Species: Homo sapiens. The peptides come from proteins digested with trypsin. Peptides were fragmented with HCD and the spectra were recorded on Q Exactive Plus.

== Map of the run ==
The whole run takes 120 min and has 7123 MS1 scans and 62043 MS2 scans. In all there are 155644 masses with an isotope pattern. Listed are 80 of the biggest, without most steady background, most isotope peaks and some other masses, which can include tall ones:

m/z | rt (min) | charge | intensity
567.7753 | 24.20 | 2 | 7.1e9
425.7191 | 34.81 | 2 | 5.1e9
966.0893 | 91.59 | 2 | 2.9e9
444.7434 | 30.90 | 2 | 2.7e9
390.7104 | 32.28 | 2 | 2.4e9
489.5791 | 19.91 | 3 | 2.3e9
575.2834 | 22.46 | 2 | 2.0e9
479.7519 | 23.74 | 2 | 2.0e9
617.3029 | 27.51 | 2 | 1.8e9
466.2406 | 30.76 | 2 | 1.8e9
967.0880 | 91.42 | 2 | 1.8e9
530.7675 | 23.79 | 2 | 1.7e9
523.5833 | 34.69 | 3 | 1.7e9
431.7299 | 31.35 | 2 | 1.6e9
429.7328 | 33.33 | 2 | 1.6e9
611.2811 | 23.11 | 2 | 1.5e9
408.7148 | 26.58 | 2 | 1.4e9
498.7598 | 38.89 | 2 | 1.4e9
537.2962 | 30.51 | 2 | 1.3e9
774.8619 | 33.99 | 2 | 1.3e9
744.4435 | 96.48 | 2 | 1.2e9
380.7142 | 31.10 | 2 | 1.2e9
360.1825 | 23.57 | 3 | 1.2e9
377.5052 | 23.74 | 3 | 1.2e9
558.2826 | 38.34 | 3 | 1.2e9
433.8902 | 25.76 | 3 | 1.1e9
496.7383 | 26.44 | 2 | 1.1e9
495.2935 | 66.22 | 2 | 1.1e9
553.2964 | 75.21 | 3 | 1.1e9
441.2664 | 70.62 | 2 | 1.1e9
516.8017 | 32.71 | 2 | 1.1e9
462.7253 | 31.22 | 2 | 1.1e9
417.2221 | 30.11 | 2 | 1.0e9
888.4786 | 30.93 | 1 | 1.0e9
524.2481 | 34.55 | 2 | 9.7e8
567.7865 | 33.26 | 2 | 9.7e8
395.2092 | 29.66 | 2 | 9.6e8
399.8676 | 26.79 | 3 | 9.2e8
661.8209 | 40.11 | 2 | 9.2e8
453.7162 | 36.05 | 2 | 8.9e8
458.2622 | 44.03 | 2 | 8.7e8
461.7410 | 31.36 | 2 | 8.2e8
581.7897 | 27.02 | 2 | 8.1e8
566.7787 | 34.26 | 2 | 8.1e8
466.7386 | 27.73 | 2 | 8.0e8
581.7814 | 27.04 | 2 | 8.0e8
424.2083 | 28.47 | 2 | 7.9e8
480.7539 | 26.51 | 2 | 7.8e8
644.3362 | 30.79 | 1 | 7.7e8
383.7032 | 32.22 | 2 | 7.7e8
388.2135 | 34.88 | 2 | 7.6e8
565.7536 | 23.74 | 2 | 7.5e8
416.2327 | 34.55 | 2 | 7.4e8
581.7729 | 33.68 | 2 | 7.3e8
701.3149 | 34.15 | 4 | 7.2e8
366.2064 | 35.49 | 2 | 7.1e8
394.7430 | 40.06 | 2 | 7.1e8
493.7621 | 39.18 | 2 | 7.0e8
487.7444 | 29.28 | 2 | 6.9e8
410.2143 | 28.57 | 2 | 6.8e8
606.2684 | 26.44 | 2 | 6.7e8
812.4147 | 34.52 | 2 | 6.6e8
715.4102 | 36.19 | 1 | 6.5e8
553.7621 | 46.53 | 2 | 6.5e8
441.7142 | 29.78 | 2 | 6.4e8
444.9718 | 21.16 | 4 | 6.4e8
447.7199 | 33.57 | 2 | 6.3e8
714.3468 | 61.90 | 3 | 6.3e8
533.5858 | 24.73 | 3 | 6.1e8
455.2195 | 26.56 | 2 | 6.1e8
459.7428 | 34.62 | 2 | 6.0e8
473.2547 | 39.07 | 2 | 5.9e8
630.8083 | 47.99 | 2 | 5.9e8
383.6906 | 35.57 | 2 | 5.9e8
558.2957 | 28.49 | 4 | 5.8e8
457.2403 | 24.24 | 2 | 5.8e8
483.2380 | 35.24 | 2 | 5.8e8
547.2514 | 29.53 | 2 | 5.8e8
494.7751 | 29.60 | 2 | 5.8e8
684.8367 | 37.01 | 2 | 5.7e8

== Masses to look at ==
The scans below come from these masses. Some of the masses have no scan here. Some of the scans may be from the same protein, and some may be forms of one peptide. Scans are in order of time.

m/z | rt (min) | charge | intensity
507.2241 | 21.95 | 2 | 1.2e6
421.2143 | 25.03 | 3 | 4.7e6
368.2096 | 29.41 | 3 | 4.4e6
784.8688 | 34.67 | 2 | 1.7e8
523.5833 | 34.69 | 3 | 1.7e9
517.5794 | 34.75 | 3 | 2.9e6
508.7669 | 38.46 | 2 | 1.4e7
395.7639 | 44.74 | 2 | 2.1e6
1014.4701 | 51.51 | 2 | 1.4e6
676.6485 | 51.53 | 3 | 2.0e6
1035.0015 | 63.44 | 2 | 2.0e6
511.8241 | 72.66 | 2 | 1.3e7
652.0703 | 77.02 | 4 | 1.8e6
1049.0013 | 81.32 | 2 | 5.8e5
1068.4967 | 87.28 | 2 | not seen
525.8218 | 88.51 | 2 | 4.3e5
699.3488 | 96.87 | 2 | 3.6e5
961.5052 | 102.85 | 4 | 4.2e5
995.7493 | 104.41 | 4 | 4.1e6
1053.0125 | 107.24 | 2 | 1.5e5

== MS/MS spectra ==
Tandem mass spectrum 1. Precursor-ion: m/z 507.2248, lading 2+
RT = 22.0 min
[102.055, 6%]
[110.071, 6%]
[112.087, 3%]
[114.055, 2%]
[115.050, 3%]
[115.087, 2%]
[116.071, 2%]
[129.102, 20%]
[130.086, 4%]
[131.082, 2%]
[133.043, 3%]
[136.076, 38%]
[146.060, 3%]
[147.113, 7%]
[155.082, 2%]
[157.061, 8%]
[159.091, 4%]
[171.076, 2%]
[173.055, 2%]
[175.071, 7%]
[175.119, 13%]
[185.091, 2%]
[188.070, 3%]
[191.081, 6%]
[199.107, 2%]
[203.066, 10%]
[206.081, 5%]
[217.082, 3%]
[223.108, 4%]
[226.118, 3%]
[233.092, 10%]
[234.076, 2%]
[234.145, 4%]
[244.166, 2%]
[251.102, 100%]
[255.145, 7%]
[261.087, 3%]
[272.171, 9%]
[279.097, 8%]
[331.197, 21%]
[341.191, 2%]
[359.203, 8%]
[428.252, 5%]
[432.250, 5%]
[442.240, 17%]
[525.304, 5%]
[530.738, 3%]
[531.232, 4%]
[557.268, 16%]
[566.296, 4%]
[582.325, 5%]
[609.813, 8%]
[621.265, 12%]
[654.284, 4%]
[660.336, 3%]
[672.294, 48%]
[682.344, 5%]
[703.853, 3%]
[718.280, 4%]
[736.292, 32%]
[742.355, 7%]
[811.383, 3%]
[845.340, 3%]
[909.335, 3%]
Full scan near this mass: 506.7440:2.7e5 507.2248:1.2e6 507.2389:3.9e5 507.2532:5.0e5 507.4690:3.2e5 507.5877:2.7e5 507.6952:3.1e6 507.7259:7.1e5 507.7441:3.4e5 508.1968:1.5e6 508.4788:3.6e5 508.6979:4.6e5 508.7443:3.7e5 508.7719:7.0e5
Hits:
1. SDESYTPSK [99%]
Peak assignments:
- immonium E, 102.055
- y1-H2O, 129.102
- y1-NH3, 130.086
- immonium Y, 136.076
- y1, 147.113
- a2, 175.071
- b2, 203.066
- y2, 234.145
- y3, 331.197
- y4, 432.250
- y6, 682.344
- y7, 811.383
Probably co-isolated: DGVC[Carbamidomethyl]GPPPSK (2+), giving b2 173.055, y4 428.252, y5 525.304, y6 582.325, y7 742.355

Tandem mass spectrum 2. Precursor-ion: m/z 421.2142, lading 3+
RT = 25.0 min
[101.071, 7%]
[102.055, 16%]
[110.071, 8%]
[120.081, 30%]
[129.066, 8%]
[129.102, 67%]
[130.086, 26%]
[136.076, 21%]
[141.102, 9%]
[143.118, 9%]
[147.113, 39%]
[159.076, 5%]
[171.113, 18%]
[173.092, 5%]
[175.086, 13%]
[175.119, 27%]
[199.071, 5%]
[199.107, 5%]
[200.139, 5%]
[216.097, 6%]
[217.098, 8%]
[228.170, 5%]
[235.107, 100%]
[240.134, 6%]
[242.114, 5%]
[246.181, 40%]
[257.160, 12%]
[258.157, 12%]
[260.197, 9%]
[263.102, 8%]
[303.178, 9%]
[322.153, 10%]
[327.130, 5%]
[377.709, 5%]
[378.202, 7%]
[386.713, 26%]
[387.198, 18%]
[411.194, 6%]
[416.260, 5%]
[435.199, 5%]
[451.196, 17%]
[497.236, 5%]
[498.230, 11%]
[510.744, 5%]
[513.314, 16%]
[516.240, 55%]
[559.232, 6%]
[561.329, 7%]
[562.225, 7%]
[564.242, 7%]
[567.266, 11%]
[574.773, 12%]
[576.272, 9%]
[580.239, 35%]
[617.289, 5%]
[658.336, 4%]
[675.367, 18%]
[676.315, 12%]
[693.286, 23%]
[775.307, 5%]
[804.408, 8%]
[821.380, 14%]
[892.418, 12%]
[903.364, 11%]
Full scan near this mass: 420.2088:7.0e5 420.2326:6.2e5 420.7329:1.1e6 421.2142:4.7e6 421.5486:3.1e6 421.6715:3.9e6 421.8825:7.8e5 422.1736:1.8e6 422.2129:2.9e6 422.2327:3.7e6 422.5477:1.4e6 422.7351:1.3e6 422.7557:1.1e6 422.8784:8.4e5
Hits:
1. LGASEKDAEDVK [99%]
Peak assignments:
- immonium E, 102.055
- y1-H2O, 129.102
- y1-NH3, 130.086
- a2, 143.118
- y1, 147.113
- b2, 171.113
- y2-H2O, 228.170
- y2, 246.181
- y9^2, 510.744
- y11^2, 574.773
- y6, 676.315
- y7, 804.408

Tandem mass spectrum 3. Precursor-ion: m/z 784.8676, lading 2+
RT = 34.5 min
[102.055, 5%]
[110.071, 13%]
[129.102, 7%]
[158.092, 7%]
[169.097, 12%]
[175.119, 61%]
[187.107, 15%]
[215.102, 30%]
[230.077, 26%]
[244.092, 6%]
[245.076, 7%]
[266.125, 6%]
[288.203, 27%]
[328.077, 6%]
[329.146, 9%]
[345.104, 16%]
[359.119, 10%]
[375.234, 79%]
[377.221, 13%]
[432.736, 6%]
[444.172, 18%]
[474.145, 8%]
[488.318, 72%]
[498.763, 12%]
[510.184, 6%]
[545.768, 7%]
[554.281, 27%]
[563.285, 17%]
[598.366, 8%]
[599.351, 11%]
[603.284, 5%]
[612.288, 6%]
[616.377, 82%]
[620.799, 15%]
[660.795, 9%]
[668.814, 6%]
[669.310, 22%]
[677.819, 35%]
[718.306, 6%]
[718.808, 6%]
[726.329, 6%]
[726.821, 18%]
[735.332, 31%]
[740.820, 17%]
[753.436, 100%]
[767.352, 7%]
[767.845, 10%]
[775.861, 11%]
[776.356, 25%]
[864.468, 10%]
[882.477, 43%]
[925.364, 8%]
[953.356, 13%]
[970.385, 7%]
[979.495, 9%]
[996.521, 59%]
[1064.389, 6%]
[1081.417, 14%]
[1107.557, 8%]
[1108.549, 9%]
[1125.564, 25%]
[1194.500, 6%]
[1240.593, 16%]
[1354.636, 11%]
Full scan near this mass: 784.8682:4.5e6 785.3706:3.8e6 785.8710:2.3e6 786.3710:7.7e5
Hits:
1. VDNDENEHQLSLR [99%]
Peak assignments:
- immonium E, 102.055
- immonium H, 110.071
- y1-NH3, 158.092
- y1, 175.119
- a2, 187.107
- b2, 215.102
- internal-DN, 230.077
- internal-EN, 244.092
- internal-DE, 245.076
- internal-HQ, 266.125
- y2, 288.203
- b3, 329.146
- internal-DND, 345.104
- internal-NDE, 359.119
- y3, 375.234
- y6^2, 377.221
- y7-H2O^2, 432.736
- b4, 444.172
- internal-DNDE, 474.145
- y4, 488.318
- y8^2, 498.763
- y9-H2O^2, 554.281
- y9^2, 563.285
- y5-H2O, 598.366
- y5-NH3, 599.351
- y10-NH3^2, 612.288
- y5, 616.377
- y10^2, 620.799
- y11-H2O^2, 668.814
- y11-NH3^2, 669.310
- y11^2, 677.819
- y12-H2O^2, 726.329
- y12-NH3^2, 726.821
- y12^2, 735.332
- y6, 753.436
- parent-H2O^2, 775.861
- parent-NH3^2, 776.356
- y7-H2O, 864.468
- y7, 882.477
- a8, 925.364
- b8, 953.356
- y8-NH3, 979.495
- y8, 996.521
- b9-NH3, 1064.389
- b9, 1081.417
- y9-H2O, 1107.557
- y9, 1125.564
- b10, 1194.500
- y10, 1240.593
- y11, 1354.636

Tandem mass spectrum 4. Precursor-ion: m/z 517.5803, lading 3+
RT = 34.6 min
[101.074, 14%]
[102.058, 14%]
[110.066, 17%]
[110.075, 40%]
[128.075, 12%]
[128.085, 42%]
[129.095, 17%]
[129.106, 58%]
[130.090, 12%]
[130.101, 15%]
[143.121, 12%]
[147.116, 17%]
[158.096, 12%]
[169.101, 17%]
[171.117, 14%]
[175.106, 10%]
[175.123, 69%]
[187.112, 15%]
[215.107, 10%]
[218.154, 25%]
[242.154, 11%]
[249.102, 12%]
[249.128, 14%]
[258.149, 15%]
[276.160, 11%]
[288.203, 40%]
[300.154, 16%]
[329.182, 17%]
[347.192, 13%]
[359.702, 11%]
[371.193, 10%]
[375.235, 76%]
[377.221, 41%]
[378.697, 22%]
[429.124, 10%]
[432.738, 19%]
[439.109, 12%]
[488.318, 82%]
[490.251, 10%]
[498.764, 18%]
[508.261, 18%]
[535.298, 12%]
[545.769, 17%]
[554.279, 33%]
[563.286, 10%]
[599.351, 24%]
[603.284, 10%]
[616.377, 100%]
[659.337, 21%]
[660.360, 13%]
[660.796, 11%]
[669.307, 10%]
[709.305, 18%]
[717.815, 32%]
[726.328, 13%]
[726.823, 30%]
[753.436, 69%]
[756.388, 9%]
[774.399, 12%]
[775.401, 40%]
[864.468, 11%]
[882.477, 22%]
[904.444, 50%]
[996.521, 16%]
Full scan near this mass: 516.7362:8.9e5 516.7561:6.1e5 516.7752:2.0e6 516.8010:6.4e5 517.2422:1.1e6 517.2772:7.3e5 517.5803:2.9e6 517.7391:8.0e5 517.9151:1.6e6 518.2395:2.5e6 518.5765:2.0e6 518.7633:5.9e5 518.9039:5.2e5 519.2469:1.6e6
Compared with scan 3, this peptide measures about 18.00 Da lighter. Recurring here: that scan's y4, y5, y6, y6^2, y7, y8, y8^2 and y9^2. Shifted by that mass, divided by the ion's charge: scan 3's y12^2 to 726.328.
Hits:
1. VDND[Dehydrated]ENEHQLSLR [50%]
2. VDNDE[Dehydrated]NEHQLSLR [20%]
3. VD[Dehydrated]NDENEHQLSLR [15%]
Peak assignments (first sequence):
- y2, 288.203
- internal-QLS, 329.182
- y3, 375.235
- y6^2, 377.221
- y7-H2O^2, 432.738
- y4, 488.318
- y8-NH3^2, 490.251
- y8^2, 498.764
- y9-H2O^2, 554.279
- y9^2, 563.286
- y5-NH3, 599.351
- y10-NH3^2, 603.284
- y5, 616.377
- y12-NH3^2, 717.815
- y12^2, 726.328
- y6, 753.436
- y7-H2O, 864.468
- y7, 882.477
- y8, 996.521

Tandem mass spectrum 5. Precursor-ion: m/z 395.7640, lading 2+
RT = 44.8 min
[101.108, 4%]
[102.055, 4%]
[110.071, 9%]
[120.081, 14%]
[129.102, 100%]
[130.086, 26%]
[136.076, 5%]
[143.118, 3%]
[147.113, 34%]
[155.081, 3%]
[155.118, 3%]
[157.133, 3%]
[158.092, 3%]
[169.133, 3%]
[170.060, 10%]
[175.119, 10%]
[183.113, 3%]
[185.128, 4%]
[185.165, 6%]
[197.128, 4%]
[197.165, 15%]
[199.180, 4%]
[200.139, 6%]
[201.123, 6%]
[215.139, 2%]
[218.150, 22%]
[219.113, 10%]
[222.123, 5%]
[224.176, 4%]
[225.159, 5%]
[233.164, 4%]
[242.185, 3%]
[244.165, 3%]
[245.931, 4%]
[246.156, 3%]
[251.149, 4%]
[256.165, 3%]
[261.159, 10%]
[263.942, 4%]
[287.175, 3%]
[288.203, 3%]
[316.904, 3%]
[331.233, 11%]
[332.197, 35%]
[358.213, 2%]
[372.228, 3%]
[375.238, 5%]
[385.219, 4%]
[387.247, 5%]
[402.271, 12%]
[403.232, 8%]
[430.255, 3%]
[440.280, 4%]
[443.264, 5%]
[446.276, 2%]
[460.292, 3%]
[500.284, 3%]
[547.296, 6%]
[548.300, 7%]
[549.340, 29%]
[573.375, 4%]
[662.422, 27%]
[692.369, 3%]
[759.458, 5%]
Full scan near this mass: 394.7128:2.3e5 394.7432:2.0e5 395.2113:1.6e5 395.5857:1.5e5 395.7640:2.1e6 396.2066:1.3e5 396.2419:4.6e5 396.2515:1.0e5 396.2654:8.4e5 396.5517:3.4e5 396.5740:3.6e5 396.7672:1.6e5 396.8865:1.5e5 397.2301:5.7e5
Hits:
1. KLFALAK [99%]
Peak assignments:
- a1, 101.108
- immonium F, 120.081
- y1-H2O, 129.102
- y1-NH3, 130.086
- y1, 147.113
- y2-H2O, 200.139
- y2-NH3, 201.123
- y2, 218.150
- b2-H2O, 224.176
- b2-NH3, 225.159
- b2, 242.185
- internal-ALA, 256.165
- y3, 331.233
- internal-LFA, 332.197
- b3-NH3, 372.228
- parent-NH3^2, 387.247
- y4, 402.271
- internal-FALA, 403.232
- b4-NH3, 443.264
- b4, 460.292
- y5, 549.340
- b5, 573.375
- y6, 662.422

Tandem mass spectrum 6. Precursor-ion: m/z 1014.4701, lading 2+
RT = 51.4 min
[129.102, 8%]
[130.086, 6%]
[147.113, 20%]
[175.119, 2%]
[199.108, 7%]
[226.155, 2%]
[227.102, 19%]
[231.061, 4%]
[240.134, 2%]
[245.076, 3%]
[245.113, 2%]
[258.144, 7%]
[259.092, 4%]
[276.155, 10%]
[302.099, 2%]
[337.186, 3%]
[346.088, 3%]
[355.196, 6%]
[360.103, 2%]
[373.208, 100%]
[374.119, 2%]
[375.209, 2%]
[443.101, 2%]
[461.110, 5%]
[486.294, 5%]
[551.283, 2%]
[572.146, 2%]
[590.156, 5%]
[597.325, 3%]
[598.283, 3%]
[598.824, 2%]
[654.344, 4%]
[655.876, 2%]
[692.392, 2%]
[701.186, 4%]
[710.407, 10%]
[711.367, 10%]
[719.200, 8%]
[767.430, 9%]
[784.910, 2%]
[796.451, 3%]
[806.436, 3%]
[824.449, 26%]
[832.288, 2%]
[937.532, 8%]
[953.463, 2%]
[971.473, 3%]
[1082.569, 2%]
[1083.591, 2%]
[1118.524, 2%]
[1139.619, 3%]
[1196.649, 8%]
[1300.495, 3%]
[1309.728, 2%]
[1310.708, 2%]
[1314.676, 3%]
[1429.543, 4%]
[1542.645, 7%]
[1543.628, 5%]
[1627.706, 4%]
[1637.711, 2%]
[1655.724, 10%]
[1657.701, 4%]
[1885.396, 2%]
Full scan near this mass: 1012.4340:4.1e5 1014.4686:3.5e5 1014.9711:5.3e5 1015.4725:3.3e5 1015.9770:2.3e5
Hits:
1. DDDDEEIGGPKEELIPEK [99%]
Peak assignments:
- y1-H2O, 129.102
- y1-NH3, 130.086
- y1, 147.113
- internal-PE-CO, 199.108
- internal-PK, 226.155
- internal-PE, 227.102
- b2, 231.061
- internal-DE, 245.076
- y2-H2O, 258.144
- internal-EE, 259.092
- y2, 276.155
- b3, 346.088
- y3-H2O, 355.196
- internal-DDE, 360.103
- y3, 373.208
- internal-DEE, 374.119
- b4-H2O, 443.101
- b4, 461.110
- y4, 486.294
- b5-H2O, 572.146
- b5, 590.156
- internal-PKEEL, 597.325
- y11^2, 598.824
- b6-H2O, 701.186
- y6-H2O, 710.407
- b6, 719.200
- b7, 832.288
- y10, 1139.619
- y11, 1196.649
- y12, 1309.728
- b13, 1429.543
- b14, 1542.645
- b15-H2O, 1637.711
- b15, 1655.724

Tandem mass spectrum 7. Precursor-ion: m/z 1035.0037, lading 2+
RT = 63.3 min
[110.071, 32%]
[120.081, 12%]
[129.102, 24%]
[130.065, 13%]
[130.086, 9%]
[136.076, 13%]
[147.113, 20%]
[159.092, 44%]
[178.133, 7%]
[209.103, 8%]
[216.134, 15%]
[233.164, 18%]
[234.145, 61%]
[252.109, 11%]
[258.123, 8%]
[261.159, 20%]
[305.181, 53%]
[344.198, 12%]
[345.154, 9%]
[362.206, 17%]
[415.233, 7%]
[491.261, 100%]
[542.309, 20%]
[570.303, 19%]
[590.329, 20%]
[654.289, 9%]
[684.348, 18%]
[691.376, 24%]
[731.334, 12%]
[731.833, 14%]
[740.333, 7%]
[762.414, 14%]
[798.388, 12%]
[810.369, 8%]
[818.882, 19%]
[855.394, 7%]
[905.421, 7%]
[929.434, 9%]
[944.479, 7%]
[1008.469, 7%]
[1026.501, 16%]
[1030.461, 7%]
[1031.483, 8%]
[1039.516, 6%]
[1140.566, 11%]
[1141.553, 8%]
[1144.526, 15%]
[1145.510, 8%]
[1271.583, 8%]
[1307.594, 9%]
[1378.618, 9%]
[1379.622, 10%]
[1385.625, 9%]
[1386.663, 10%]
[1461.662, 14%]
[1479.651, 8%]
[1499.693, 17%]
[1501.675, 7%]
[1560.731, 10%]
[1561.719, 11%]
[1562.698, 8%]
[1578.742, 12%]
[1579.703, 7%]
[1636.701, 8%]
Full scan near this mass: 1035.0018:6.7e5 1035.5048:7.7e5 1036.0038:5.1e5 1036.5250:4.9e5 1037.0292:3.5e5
Hits:
1. LFTAHNNMTNYATVWASK [99%]
Peak assignments:
- immonium H, 110.071
- immonium F, 120.081
- y1-H2O, 129.102
- y1-NH3, 130.086
- immonium Y, 136.076
- y1, 147.113
- immonium W, 159.092
- internal-AH, 209.103
- y2-H2O, 216.134
- a2, 233.164
- y2, 234.145
- internal-HN, 252.109
- internal-WA, 258.123
- b2, 261.159
- y3, 305.181
- b3-H2O, 344.198
- internal-WAS, 345.154
- b3, 362.206
- b4-H2O, 415.233
- y4, 491.261
- a5, 542.309
- b5, 570.303
- y5, 590.329
- b11^2, 654.289
- b6, 684.348
- y6, 691.376
- b13-H2O^2, 731.334
- b13-H2O^2+i, 731.833
- b13^2, 740.333
- y7, 762.414
- b7, 798.388
- y14-NH3^2, 810.369
- y14^2, 818.882
- b8, 929.434
- y9, 1039.516
- y10, 1140.566
- b10, 1144.526
- b12, 1378.618
- b12+i, 1379.622
- b13-H2O, 1461.662
- y13, 1499.693
- b14-H2O, 1560.731
- b14-NH3, 1561.719
- b14, 1578.742

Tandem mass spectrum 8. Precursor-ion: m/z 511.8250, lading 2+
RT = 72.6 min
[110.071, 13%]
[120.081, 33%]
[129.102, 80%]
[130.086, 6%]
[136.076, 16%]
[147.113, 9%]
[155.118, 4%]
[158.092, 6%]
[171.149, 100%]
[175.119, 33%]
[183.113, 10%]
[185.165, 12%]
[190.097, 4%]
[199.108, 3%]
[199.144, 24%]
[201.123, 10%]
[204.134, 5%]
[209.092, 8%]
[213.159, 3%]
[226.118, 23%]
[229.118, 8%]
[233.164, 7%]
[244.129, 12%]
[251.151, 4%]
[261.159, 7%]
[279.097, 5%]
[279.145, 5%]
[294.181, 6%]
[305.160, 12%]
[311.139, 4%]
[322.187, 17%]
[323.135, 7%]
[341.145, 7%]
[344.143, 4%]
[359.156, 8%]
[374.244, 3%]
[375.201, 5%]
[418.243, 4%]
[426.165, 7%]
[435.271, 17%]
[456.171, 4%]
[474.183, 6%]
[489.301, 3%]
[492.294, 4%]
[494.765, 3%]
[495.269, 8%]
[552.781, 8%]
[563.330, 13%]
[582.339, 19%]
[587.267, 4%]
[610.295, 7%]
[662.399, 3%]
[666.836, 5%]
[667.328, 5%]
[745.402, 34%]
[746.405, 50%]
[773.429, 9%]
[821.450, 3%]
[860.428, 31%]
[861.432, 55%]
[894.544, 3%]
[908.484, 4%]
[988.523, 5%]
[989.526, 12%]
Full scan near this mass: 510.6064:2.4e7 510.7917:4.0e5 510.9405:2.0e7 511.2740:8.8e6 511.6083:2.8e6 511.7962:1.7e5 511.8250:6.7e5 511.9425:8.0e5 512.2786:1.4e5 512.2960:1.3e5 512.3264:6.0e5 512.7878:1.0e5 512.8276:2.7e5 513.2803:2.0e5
Hits:
1. KNIFLLFK [90%]
Peak assignments:
- immonium F, 120.081
- y1-H2O, 129.102
- y1-NH3, 130.086
- y1, 147.113
- b2-NH3, 226.118
- y2, 294.181
- y7, 894.544
Probably co-isolated: VVLDDKDYFLFR (3+), giving y1 175.119, b2 199.144, y2 322.187, y3 435.271, y4 582.339, y5 745.402, y6 860.428, y7 988.523

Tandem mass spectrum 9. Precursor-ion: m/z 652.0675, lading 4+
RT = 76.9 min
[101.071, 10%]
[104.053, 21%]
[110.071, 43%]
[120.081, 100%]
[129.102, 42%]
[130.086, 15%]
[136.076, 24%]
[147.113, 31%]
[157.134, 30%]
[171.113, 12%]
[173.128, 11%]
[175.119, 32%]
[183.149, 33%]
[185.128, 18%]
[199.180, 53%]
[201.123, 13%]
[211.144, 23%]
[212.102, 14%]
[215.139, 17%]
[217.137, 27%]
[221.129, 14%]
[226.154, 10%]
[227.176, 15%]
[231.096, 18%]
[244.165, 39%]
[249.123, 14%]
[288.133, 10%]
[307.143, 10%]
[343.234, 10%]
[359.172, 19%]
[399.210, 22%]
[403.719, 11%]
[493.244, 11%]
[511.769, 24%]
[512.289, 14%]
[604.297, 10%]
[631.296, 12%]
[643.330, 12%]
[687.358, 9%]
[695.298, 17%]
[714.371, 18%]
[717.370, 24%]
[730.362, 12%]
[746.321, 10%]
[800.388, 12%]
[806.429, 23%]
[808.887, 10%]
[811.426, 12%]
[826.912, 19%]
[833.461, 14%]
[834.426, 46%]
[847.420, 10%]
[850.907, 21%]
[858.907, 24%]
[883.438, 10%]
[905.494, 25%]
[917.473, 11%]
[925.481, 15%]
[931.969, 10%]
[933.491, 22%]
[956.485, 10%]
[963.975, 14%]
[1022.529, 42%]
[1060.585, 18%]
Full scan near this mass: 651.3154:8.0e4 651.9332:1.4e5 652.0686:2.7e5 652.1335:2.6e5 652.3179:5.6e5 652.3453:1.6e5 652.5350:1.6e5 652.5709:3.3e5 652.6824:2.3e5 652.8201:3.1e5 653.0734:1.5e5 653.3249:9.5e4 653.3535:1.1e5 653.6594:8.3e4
Hits:
1. M[Oxidation]GFTELPLTGSTFHDQIAMLSHR [90%]
Peak assignments:
- immonium Q, 101.071
- immonium M, 104.053
- immonium H, 110.071
- immonium F, 120.081
- y1, 175.119
- b3-CH4SO, 288.133
- y3, 399.210
- y4, 512.289
- y10^2, 604.297
- y5, 643.330
- b6, 695.298
- y6, 714.371
- y14^2, 800.388
- y15^2, 850.907

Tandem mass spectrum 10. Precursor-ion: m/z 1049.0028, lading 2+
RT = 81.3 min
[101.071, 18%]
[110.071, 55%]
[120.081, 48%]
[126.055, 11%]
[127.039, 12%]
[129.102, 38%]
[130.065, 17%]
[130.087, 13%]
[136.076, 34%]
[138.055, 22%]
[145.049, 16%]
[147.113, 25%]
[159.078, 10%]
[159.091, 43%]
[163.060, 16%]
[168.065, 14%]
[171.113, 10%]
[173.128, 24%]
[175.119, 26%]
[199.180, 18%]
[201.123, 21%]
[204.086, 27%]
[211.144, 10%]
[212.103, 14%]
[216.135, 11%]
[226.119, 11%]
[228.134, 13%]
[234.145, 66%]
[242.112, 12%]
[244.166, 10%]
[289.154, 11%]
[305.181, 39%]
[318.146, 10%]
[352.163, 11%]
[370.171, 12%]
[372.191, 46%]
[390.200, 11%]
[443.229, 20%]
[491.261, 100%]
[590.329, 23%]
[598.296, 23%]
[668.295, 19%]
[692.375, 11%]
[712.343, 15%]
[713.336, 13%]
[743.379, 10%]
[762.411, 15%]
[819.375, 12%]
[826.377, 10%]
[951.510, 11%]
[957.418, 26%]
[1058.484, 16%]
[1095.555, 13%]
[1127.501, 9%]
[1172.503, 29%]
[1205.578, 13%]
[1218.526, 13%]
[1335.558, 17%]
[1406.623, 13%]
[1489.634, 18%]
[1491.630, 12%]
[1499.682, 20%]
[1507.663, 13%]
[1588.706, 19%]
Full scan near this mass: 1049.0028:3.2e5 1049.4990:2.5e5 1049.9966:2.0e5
Relative to scan 7, this peptide measures about 28.00 Da heavier. Recurring here: that scan's y1, y2, y3, y4, y5, y7 and y13. Shifted by that mass: scan 7's b2 to 289.154, b3 to 390.200, b5 to 598.296, b6 to 712.343, b7 to 826.377.
Hits:
1. [Formyl]-LFTAHNNMTNYATVWASK [80%]
2. other [20%]
Peak assignments:
- immonium H, 110.071
- immonium F, 120.081
- y1-H2O, 129.102
- y1-NH3, 130.087
- immonium Y, 136.076
- y1, 147.113
- immonium W, 159.091
- internal-TV-CO, 173.128
- internal-TV, 201.123
- y2-H2O, 216.135
- y2, 234.145
- b2, 289.154
- y3, 305.181
- b3-H2O, 372.191
- b3, 390.200
- b4-H2O, 443.229
- y4, 491.261
- y5, 590.329
- b5, 598.296
- b11^2, 668.295
- b6, 712.343
- y7, 762.411
- b7, 826.377
- b8, 957.418
- b9, 1058.484
- b10, 1172.503
- b11, 1335.558
- b12, 1406.623
- b13-H2O, 1489.634
- y13, 1499.682
- b13, 1507.663
- b14-H2O, 1588.706

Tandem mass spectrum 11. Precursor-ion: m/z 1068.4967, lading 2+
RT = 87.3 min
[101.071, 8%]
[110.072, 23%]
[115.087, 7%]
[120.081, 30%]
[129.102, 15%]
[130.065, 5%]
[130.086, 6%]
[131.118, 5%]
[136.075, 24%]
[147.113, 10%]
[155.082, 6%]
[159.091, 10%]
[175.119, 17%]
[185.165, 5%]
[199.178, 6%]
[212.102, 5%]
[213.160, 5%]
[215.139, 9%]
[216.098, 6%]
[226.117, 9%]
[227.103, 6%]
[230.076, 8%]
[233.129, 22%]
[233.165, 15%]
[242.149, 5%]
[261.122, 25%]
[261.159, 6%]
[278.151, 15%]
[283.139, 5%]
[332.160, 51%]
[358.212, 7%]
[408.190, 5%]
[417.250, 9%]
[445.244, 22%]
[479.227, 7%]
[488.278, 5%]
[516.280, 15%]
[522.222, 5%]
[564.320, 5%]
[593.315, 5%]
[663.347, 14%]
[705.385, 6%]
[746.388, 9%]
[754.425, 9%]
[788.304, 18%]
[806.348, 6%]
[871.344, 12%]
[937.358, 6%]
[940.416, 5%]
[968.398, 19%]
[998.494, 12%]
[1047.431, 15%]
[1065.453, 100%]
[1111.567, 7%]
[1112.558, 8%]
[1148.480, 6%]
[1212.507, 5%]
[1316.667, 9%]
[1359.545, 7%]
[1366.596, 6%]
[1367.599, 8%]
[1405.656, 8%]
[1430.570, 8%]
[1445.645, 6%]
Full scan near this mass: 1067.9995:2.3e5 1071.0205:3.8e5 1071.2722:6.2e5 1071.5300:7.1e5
Hits:
1. LFPYALAFM[Oxidation]PPGYEEDMK with an M+1 precursor [99%]
Peak assignments:
- immonium F, 120.081
- y1-H2O, 129.102
- y1-NH3, 130.086
- immonium Y, 136.075
- y1, 147.113
- internal-PG, 155.082
- a2, 233.165
- y2-NH3, 261.122
- b2, 261.159
- y2, 278.151
- internal-PYA, 332.160
- b3, 358.212
- internal-FPY, 408.190
- internal-PYAL, 445.244
- internal-FPYA, 479.227
- internal-PYALA, 516.280
- y4, 522.222
- internal-PYALAF, 663.347
- b6, 705.385
- y7, 871.344
- y8, 968.398
- y9-H2O, 1047.431
- y9, 1065.453
- y10-CH4SO, 1148.480
- y10, 1212.507
- y11, 1359.545
- y12-CH4SO, 1366.596
- y12-CH4SO+i, 1367.599
- y12, 1430.570

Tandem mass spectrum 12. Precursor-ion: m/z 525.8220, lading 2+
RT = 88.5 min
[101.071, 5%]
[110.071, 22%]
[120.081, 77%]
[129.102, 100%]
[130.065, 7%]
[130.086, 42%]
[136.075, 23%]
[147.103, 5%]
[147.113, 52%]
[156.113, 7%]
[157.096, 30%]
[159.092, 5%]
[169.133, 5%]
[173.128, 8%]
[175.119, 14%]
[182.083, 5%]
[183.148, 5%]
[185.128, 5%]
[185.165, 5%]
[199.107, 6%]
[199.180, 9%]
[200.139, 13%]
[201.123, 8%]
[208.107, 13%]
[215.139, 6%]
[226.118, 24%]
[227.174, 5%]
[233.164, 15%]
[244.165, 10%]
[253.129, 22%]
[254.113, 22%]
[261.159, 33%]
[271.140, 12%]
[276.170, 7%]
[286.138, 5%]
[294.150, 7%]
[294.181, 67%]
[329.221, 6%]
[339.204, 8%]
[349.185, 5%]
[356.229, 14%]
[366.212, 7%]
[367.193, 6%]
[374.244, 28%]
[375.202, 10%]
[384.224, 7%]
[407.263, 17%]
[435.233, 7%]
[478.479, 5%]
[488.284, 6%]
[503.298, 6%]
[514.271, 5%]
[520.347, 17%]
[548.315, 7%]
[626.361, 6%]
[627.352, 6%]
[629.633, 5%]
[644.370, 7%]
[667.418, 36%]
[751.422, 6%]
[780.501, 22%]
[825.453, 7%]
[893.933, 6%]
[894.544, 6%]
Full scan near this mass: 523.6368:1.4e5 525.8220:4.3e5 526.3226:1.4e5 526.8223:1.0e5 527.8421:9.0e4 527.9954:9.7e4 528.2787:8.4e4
Relative to scan 8, the neutral mass is about 27.99 Da heavier. The peaks in common include scan 8's y1, y2 and y7.
Hits:
1. [Formyl]-KNIFLLFK [90%]
Peak assignments:
- immonium F, 120.081
- a1, 129.102
- y1-NH3, 130.086
- y1, 147.113
- b1, 157.096
- internal-LL-CO, 199.180
- internal-LL, 227.174
- internal-IF-CO, 233.164
- b2-H2O, 253.129
- b2-NH3, 254.113
- internal-IF, 261.159
- b2, 271.140
- y2-H2O, 276.170
- y2, 294.181
- a3, 356.229
- b3-H2O, 366.212
- b3-NH3, 367.193
- internal-IFL, 374.244
- internal-NIF, 375.202
- b3, 384.224
- y3, 407.263
- internal-NIFL, 488.284
- b4-NH3, 514.271
- y4, 520.347
- b5-H2O, 626.361
- b5-NH3, 627.352
- b5, 644.370
- y5, 667.418
- y6, 780.501
- y7, 894.544

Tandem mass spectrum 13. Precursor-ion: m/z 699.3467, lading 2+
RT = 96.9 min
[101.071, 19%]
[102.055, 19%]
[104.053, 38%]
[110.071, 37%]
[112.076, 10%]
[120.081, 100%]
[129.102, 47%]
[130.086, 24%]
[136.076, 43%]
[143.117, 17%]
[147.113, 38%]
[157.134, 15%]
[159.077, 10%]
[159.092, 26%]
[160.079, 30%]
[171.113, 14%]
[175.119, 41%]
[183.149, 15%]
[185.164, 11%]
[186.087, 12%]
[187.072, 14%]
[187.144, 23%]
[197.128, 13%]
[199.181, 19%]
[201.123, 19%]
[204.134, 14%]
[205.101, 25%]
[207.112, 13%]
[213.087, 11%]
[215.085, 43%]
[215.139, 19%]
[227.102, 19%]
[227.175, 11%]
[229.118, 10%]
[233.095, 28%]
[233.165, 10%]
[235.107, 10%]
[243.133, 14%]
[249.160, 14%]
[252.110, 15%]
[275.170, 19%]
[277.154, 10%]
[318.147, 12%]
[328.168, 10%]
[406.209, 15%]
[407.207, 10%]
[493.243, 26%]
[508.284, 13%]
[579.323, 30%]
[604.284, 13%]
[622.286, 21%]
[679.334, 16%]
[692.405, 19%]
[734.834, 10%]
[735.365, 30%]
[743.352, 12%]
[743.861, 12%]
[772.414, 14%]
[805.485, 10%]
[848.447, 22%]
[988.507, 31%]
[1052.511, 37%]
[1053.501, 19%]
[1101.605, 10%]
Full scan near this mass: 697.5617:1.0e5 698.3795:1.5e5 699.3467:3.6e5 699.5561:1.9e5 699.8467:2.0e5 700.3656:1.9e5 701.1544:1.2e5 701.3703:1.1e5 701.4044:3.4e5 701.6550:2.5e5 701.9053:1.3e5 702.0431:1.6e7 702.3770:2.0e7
Hits:
1. MTIGM[Oxidation]LIESMAGK [99%]
Peak assignments:
- immonium E, 102.055
- immonium M, 104.053
- y1-H2O, 129.102
- y1-NH3, 130.086
- y1, 147.113
- y2, 204.134
- a2, 205.101
- b2-H2O, 215.085
- b2, 233.095
- y3, 275.170
- internal-IGM[Oxidation], 318.147
- b3-H2O, 328.168
- y4, 406.209
- y5, 493.243
- y6, 622.286
- y7, 735.365
- y8, 848.447
- y10-CH4SO, 988.507
- y10, 1052.511

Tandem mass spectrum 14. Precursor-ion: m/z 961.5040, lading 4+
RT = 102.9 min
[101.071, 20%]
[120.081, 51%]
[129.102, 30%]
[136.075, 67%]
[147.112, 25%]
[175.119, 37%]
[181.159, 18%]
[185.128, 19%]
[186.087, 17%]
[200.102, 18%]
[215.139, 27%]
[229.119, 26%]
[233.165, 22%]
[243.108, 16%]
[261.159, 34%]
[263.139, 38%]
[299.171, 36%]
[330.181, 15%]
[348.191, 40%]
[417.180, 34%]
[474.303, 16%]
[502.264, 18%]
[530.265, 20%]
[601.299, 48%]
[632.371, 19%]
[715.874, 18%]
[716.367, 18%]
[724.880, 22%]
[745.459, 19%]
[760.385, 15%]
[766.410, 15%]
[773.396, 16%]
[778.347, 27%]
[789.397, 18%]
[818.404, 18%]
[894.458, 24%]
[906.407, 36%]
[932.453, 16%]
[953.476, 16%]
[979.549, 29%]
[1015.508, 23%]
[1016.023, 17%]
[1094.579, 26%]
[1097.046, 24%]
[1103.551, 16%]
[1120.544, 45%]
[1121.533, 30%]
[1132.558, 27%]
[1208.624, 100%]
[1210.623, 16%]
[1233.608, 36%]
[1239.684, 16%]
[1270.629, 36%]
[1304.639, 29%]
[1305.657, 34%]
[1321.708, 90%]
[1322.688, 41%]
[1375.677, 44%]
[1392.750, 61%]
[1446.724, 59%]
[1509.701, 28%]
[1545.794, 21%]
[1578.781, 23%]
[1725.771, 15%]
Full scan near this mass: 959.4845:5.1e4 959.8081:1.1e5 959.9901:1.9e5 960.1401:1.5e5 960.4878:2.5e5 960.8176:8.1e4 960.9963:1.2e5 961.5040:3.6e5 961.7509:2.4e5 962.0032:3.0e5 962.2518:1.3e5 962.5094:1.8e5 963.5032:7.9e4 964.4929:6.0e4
Hits:
1. LFSVPHVVQQETTLAYLENQVAAALTLQSSHEYR [90%]
Peak assignments:
- immonium Q, 101.071
- immonium F, 120.081
- immonium Y, 136.075
- y1, 175.119
- a2, 233.165
- b2, 261.159
- internal-QVA, 299.171
- b3-H2O, 330.181
- b3, 348.191
- b13-H2O^2, 724.880
- y14^2, 773.396
- y6, 778.347
- y16^2, 894.458
- y7, 906.407
- y18^2, 1015.508
- y19^2, 1097.046
- y9, 1120.544
- y20^2, 1132.558
- y10, 1233.608
- y11, 1304.639
- b24^2, 1305.657
- y12, 1375.677
- y13, 1446.724
- y14, 1545.794

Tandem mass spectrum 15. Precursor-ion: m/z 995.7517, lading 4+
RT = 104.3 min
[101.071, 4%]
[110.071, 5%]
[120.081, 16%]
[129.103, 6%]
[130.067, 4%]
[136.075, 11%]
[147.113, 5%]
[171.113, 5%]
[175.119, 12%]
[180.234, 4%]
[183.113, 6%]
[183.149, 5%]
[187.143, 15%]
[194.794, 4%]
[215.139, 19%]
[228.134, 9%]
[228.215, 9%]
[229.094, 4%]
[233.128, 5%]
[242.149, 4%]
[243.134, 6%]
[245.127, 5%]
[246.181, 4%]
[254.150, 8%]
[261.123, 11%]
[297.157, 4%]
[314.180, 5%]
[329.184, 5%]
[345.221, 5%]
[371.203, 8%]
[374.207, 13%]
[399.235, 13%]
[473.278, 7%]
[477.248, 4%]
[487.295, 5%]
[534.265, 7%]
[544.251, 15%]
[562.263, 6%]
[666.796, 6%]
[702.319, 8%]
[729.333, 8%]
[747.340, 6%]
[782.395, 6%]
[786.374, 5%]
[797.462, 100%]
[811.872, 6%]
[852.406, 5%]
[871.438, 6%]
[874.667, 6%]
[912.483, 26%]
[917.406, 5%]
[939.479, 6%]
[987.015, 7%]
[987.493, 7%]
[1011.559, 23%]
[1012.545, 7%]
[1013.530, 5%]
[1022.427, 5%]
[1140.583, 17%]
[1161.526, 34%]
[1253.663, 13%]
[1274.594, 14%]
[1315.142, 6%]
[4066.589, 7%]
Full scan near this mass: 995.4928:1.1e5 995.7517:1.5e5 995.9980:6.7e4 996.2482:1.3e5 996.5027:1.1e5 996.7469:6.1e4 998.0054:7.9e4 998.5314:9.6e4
Hits: none found

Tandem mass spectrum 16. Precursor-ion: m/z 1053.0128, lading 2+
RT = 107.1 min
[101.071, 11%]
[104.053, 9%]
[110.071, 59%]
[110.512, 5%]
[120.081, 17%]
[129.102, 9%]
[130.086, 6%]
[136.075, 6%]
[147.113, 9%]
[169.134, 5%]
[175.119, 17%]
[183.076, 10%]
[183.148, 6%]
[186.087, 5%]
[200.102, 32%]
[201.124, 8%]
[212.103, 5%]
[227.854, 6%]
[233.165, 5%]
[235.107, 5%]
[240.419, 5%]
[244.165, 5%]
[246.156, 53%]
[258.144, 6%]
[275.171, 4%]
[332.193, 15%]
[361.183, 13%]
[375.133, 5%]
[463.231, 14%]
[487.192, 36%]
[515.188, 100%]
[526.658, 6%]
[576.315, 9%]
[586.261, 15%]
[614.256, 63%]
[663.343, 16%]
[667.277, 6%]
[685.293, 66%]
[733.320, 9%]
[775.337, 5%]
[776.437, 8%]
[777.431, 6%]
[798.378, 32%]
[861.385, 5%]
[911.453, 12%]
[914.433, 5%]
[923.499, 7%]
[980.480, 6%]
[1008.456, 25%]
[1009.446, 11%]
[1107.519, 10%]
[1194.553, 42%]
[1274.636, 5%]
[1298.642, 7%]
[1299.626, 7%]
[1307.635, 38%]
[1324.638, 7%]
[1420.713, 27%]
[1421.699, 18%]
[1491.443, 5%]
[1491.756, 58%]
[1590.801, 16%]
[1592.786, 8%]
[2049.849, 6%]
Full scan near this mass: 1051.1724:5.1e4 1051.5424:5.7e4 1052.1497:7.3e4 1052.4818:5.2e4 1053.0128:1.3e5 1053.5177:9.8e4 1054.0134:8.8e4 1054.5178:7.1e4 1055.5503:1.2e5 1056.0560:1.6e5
Hits:
1. [Formyl]-FSDHVALLSVFQAWDDAR [80%]
2. other [20%]
Peak assignments:
- immonium Q, 101.071
- immonium H, 110.071
- immonium F, 120.081
- y1, 175.119
- internal-QA, 200.102
- internal-LS, 201.124
- a2, 235.107
- y2, 246.156
- y3, 361.183
- a4, 487.192
- b4, 515.188
- a5, 586.261
- b5, 614.256
- b6-H2O, 667.277
- b6, 685.293
- y6, 733.320
- b7, 798.378
- y7, 861.385
- b8, 911.453
- b9-H2O, 980.480
- y8, 1008.456
- y9, 1107.519
- y10, 1194.553
- y11, 1307.635
- y12, 1420.713
- y13, 1491.756

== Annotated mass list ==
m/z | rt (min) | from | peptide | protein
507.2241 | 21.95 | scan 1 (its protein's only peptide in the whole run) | SDESYTPSK | ANAPC10 (rests on one peptide)
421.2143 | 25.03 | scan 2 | LGASEKDAEDVK | PKN2
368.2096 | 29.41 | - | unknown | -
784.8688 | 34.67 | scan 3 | VDNDENEHQLSLR | NPM1
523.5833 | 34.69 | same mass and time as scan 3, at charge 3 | VDNDENEHQLSLR | NPM1
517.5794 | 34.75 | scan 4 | VDND[Dehydrated]ENEHQLSLR (site uncertain) | NPM1
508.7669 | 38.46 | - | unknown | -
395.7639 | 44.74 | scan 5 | KLFALAK | POLR1B
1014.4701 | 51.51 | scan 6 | DDDDEEIGGPKEELIPEK | NAA15
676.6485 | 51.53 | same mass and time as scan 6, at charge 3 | DDDDEEIGGPKEELIPEK | NAA15
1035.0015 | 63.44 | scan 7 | LFTAHNNMTNYATVWASK | DHX9
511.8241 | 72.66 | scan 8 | KNIFLLFK | ADAR
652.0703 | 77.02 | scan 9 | M[Oxidation]GFTELPLTGSTFHDQIAMLSHR | a variant or close relative of ADAR
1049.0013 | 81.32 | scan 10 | [Formyl]-LFTAHNNMTNYATVWASK (uncertain) | DHX9, if the peptide is right
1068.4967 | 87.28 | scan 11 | LFPYALAFM[Oxidation]PPGYEEDMK with an M+1 precursor | NAA15
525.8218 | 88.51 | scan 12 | [Formyl]-KNIFLLFK | ADAR
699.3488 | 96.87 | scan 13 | MTIGM[Oxidation]LIESMAGK | POLR1B
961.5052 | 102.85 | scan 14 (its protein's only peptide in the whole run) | LFSVPHVVQQETTLAYLENQVAAALTLQSSHEYR | HIRA (rests on one peptide)
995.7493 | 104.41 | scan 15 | unknown | -
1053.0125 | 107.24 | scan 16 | [Formyl]-FSDHVALLSVFQAWDDAR (uncertain) | DHX9, if the peptide is right

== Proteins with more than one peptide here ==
- Scans 5 and 13: 2 peptides of DNA-directed RNA polymerase I subunit RPA2 (POLR1B, Q9H9Y6). These scans cover residues 352-358 and 924-936 of its 1135 residues.
- Scans 6 and 11: 2 peptides of N-alpha-acetyltransferase 15, NatA auxiliary subunit (NAA15, Q9BXJ9). These scans cover residues 629-646 and 831-848 of its 866 residues.
- Scans 8, 9 and 12: 2 peptides of Double-stranded RNA-specific adenosine deaminase (ADAR, P55265) or of its close relatives.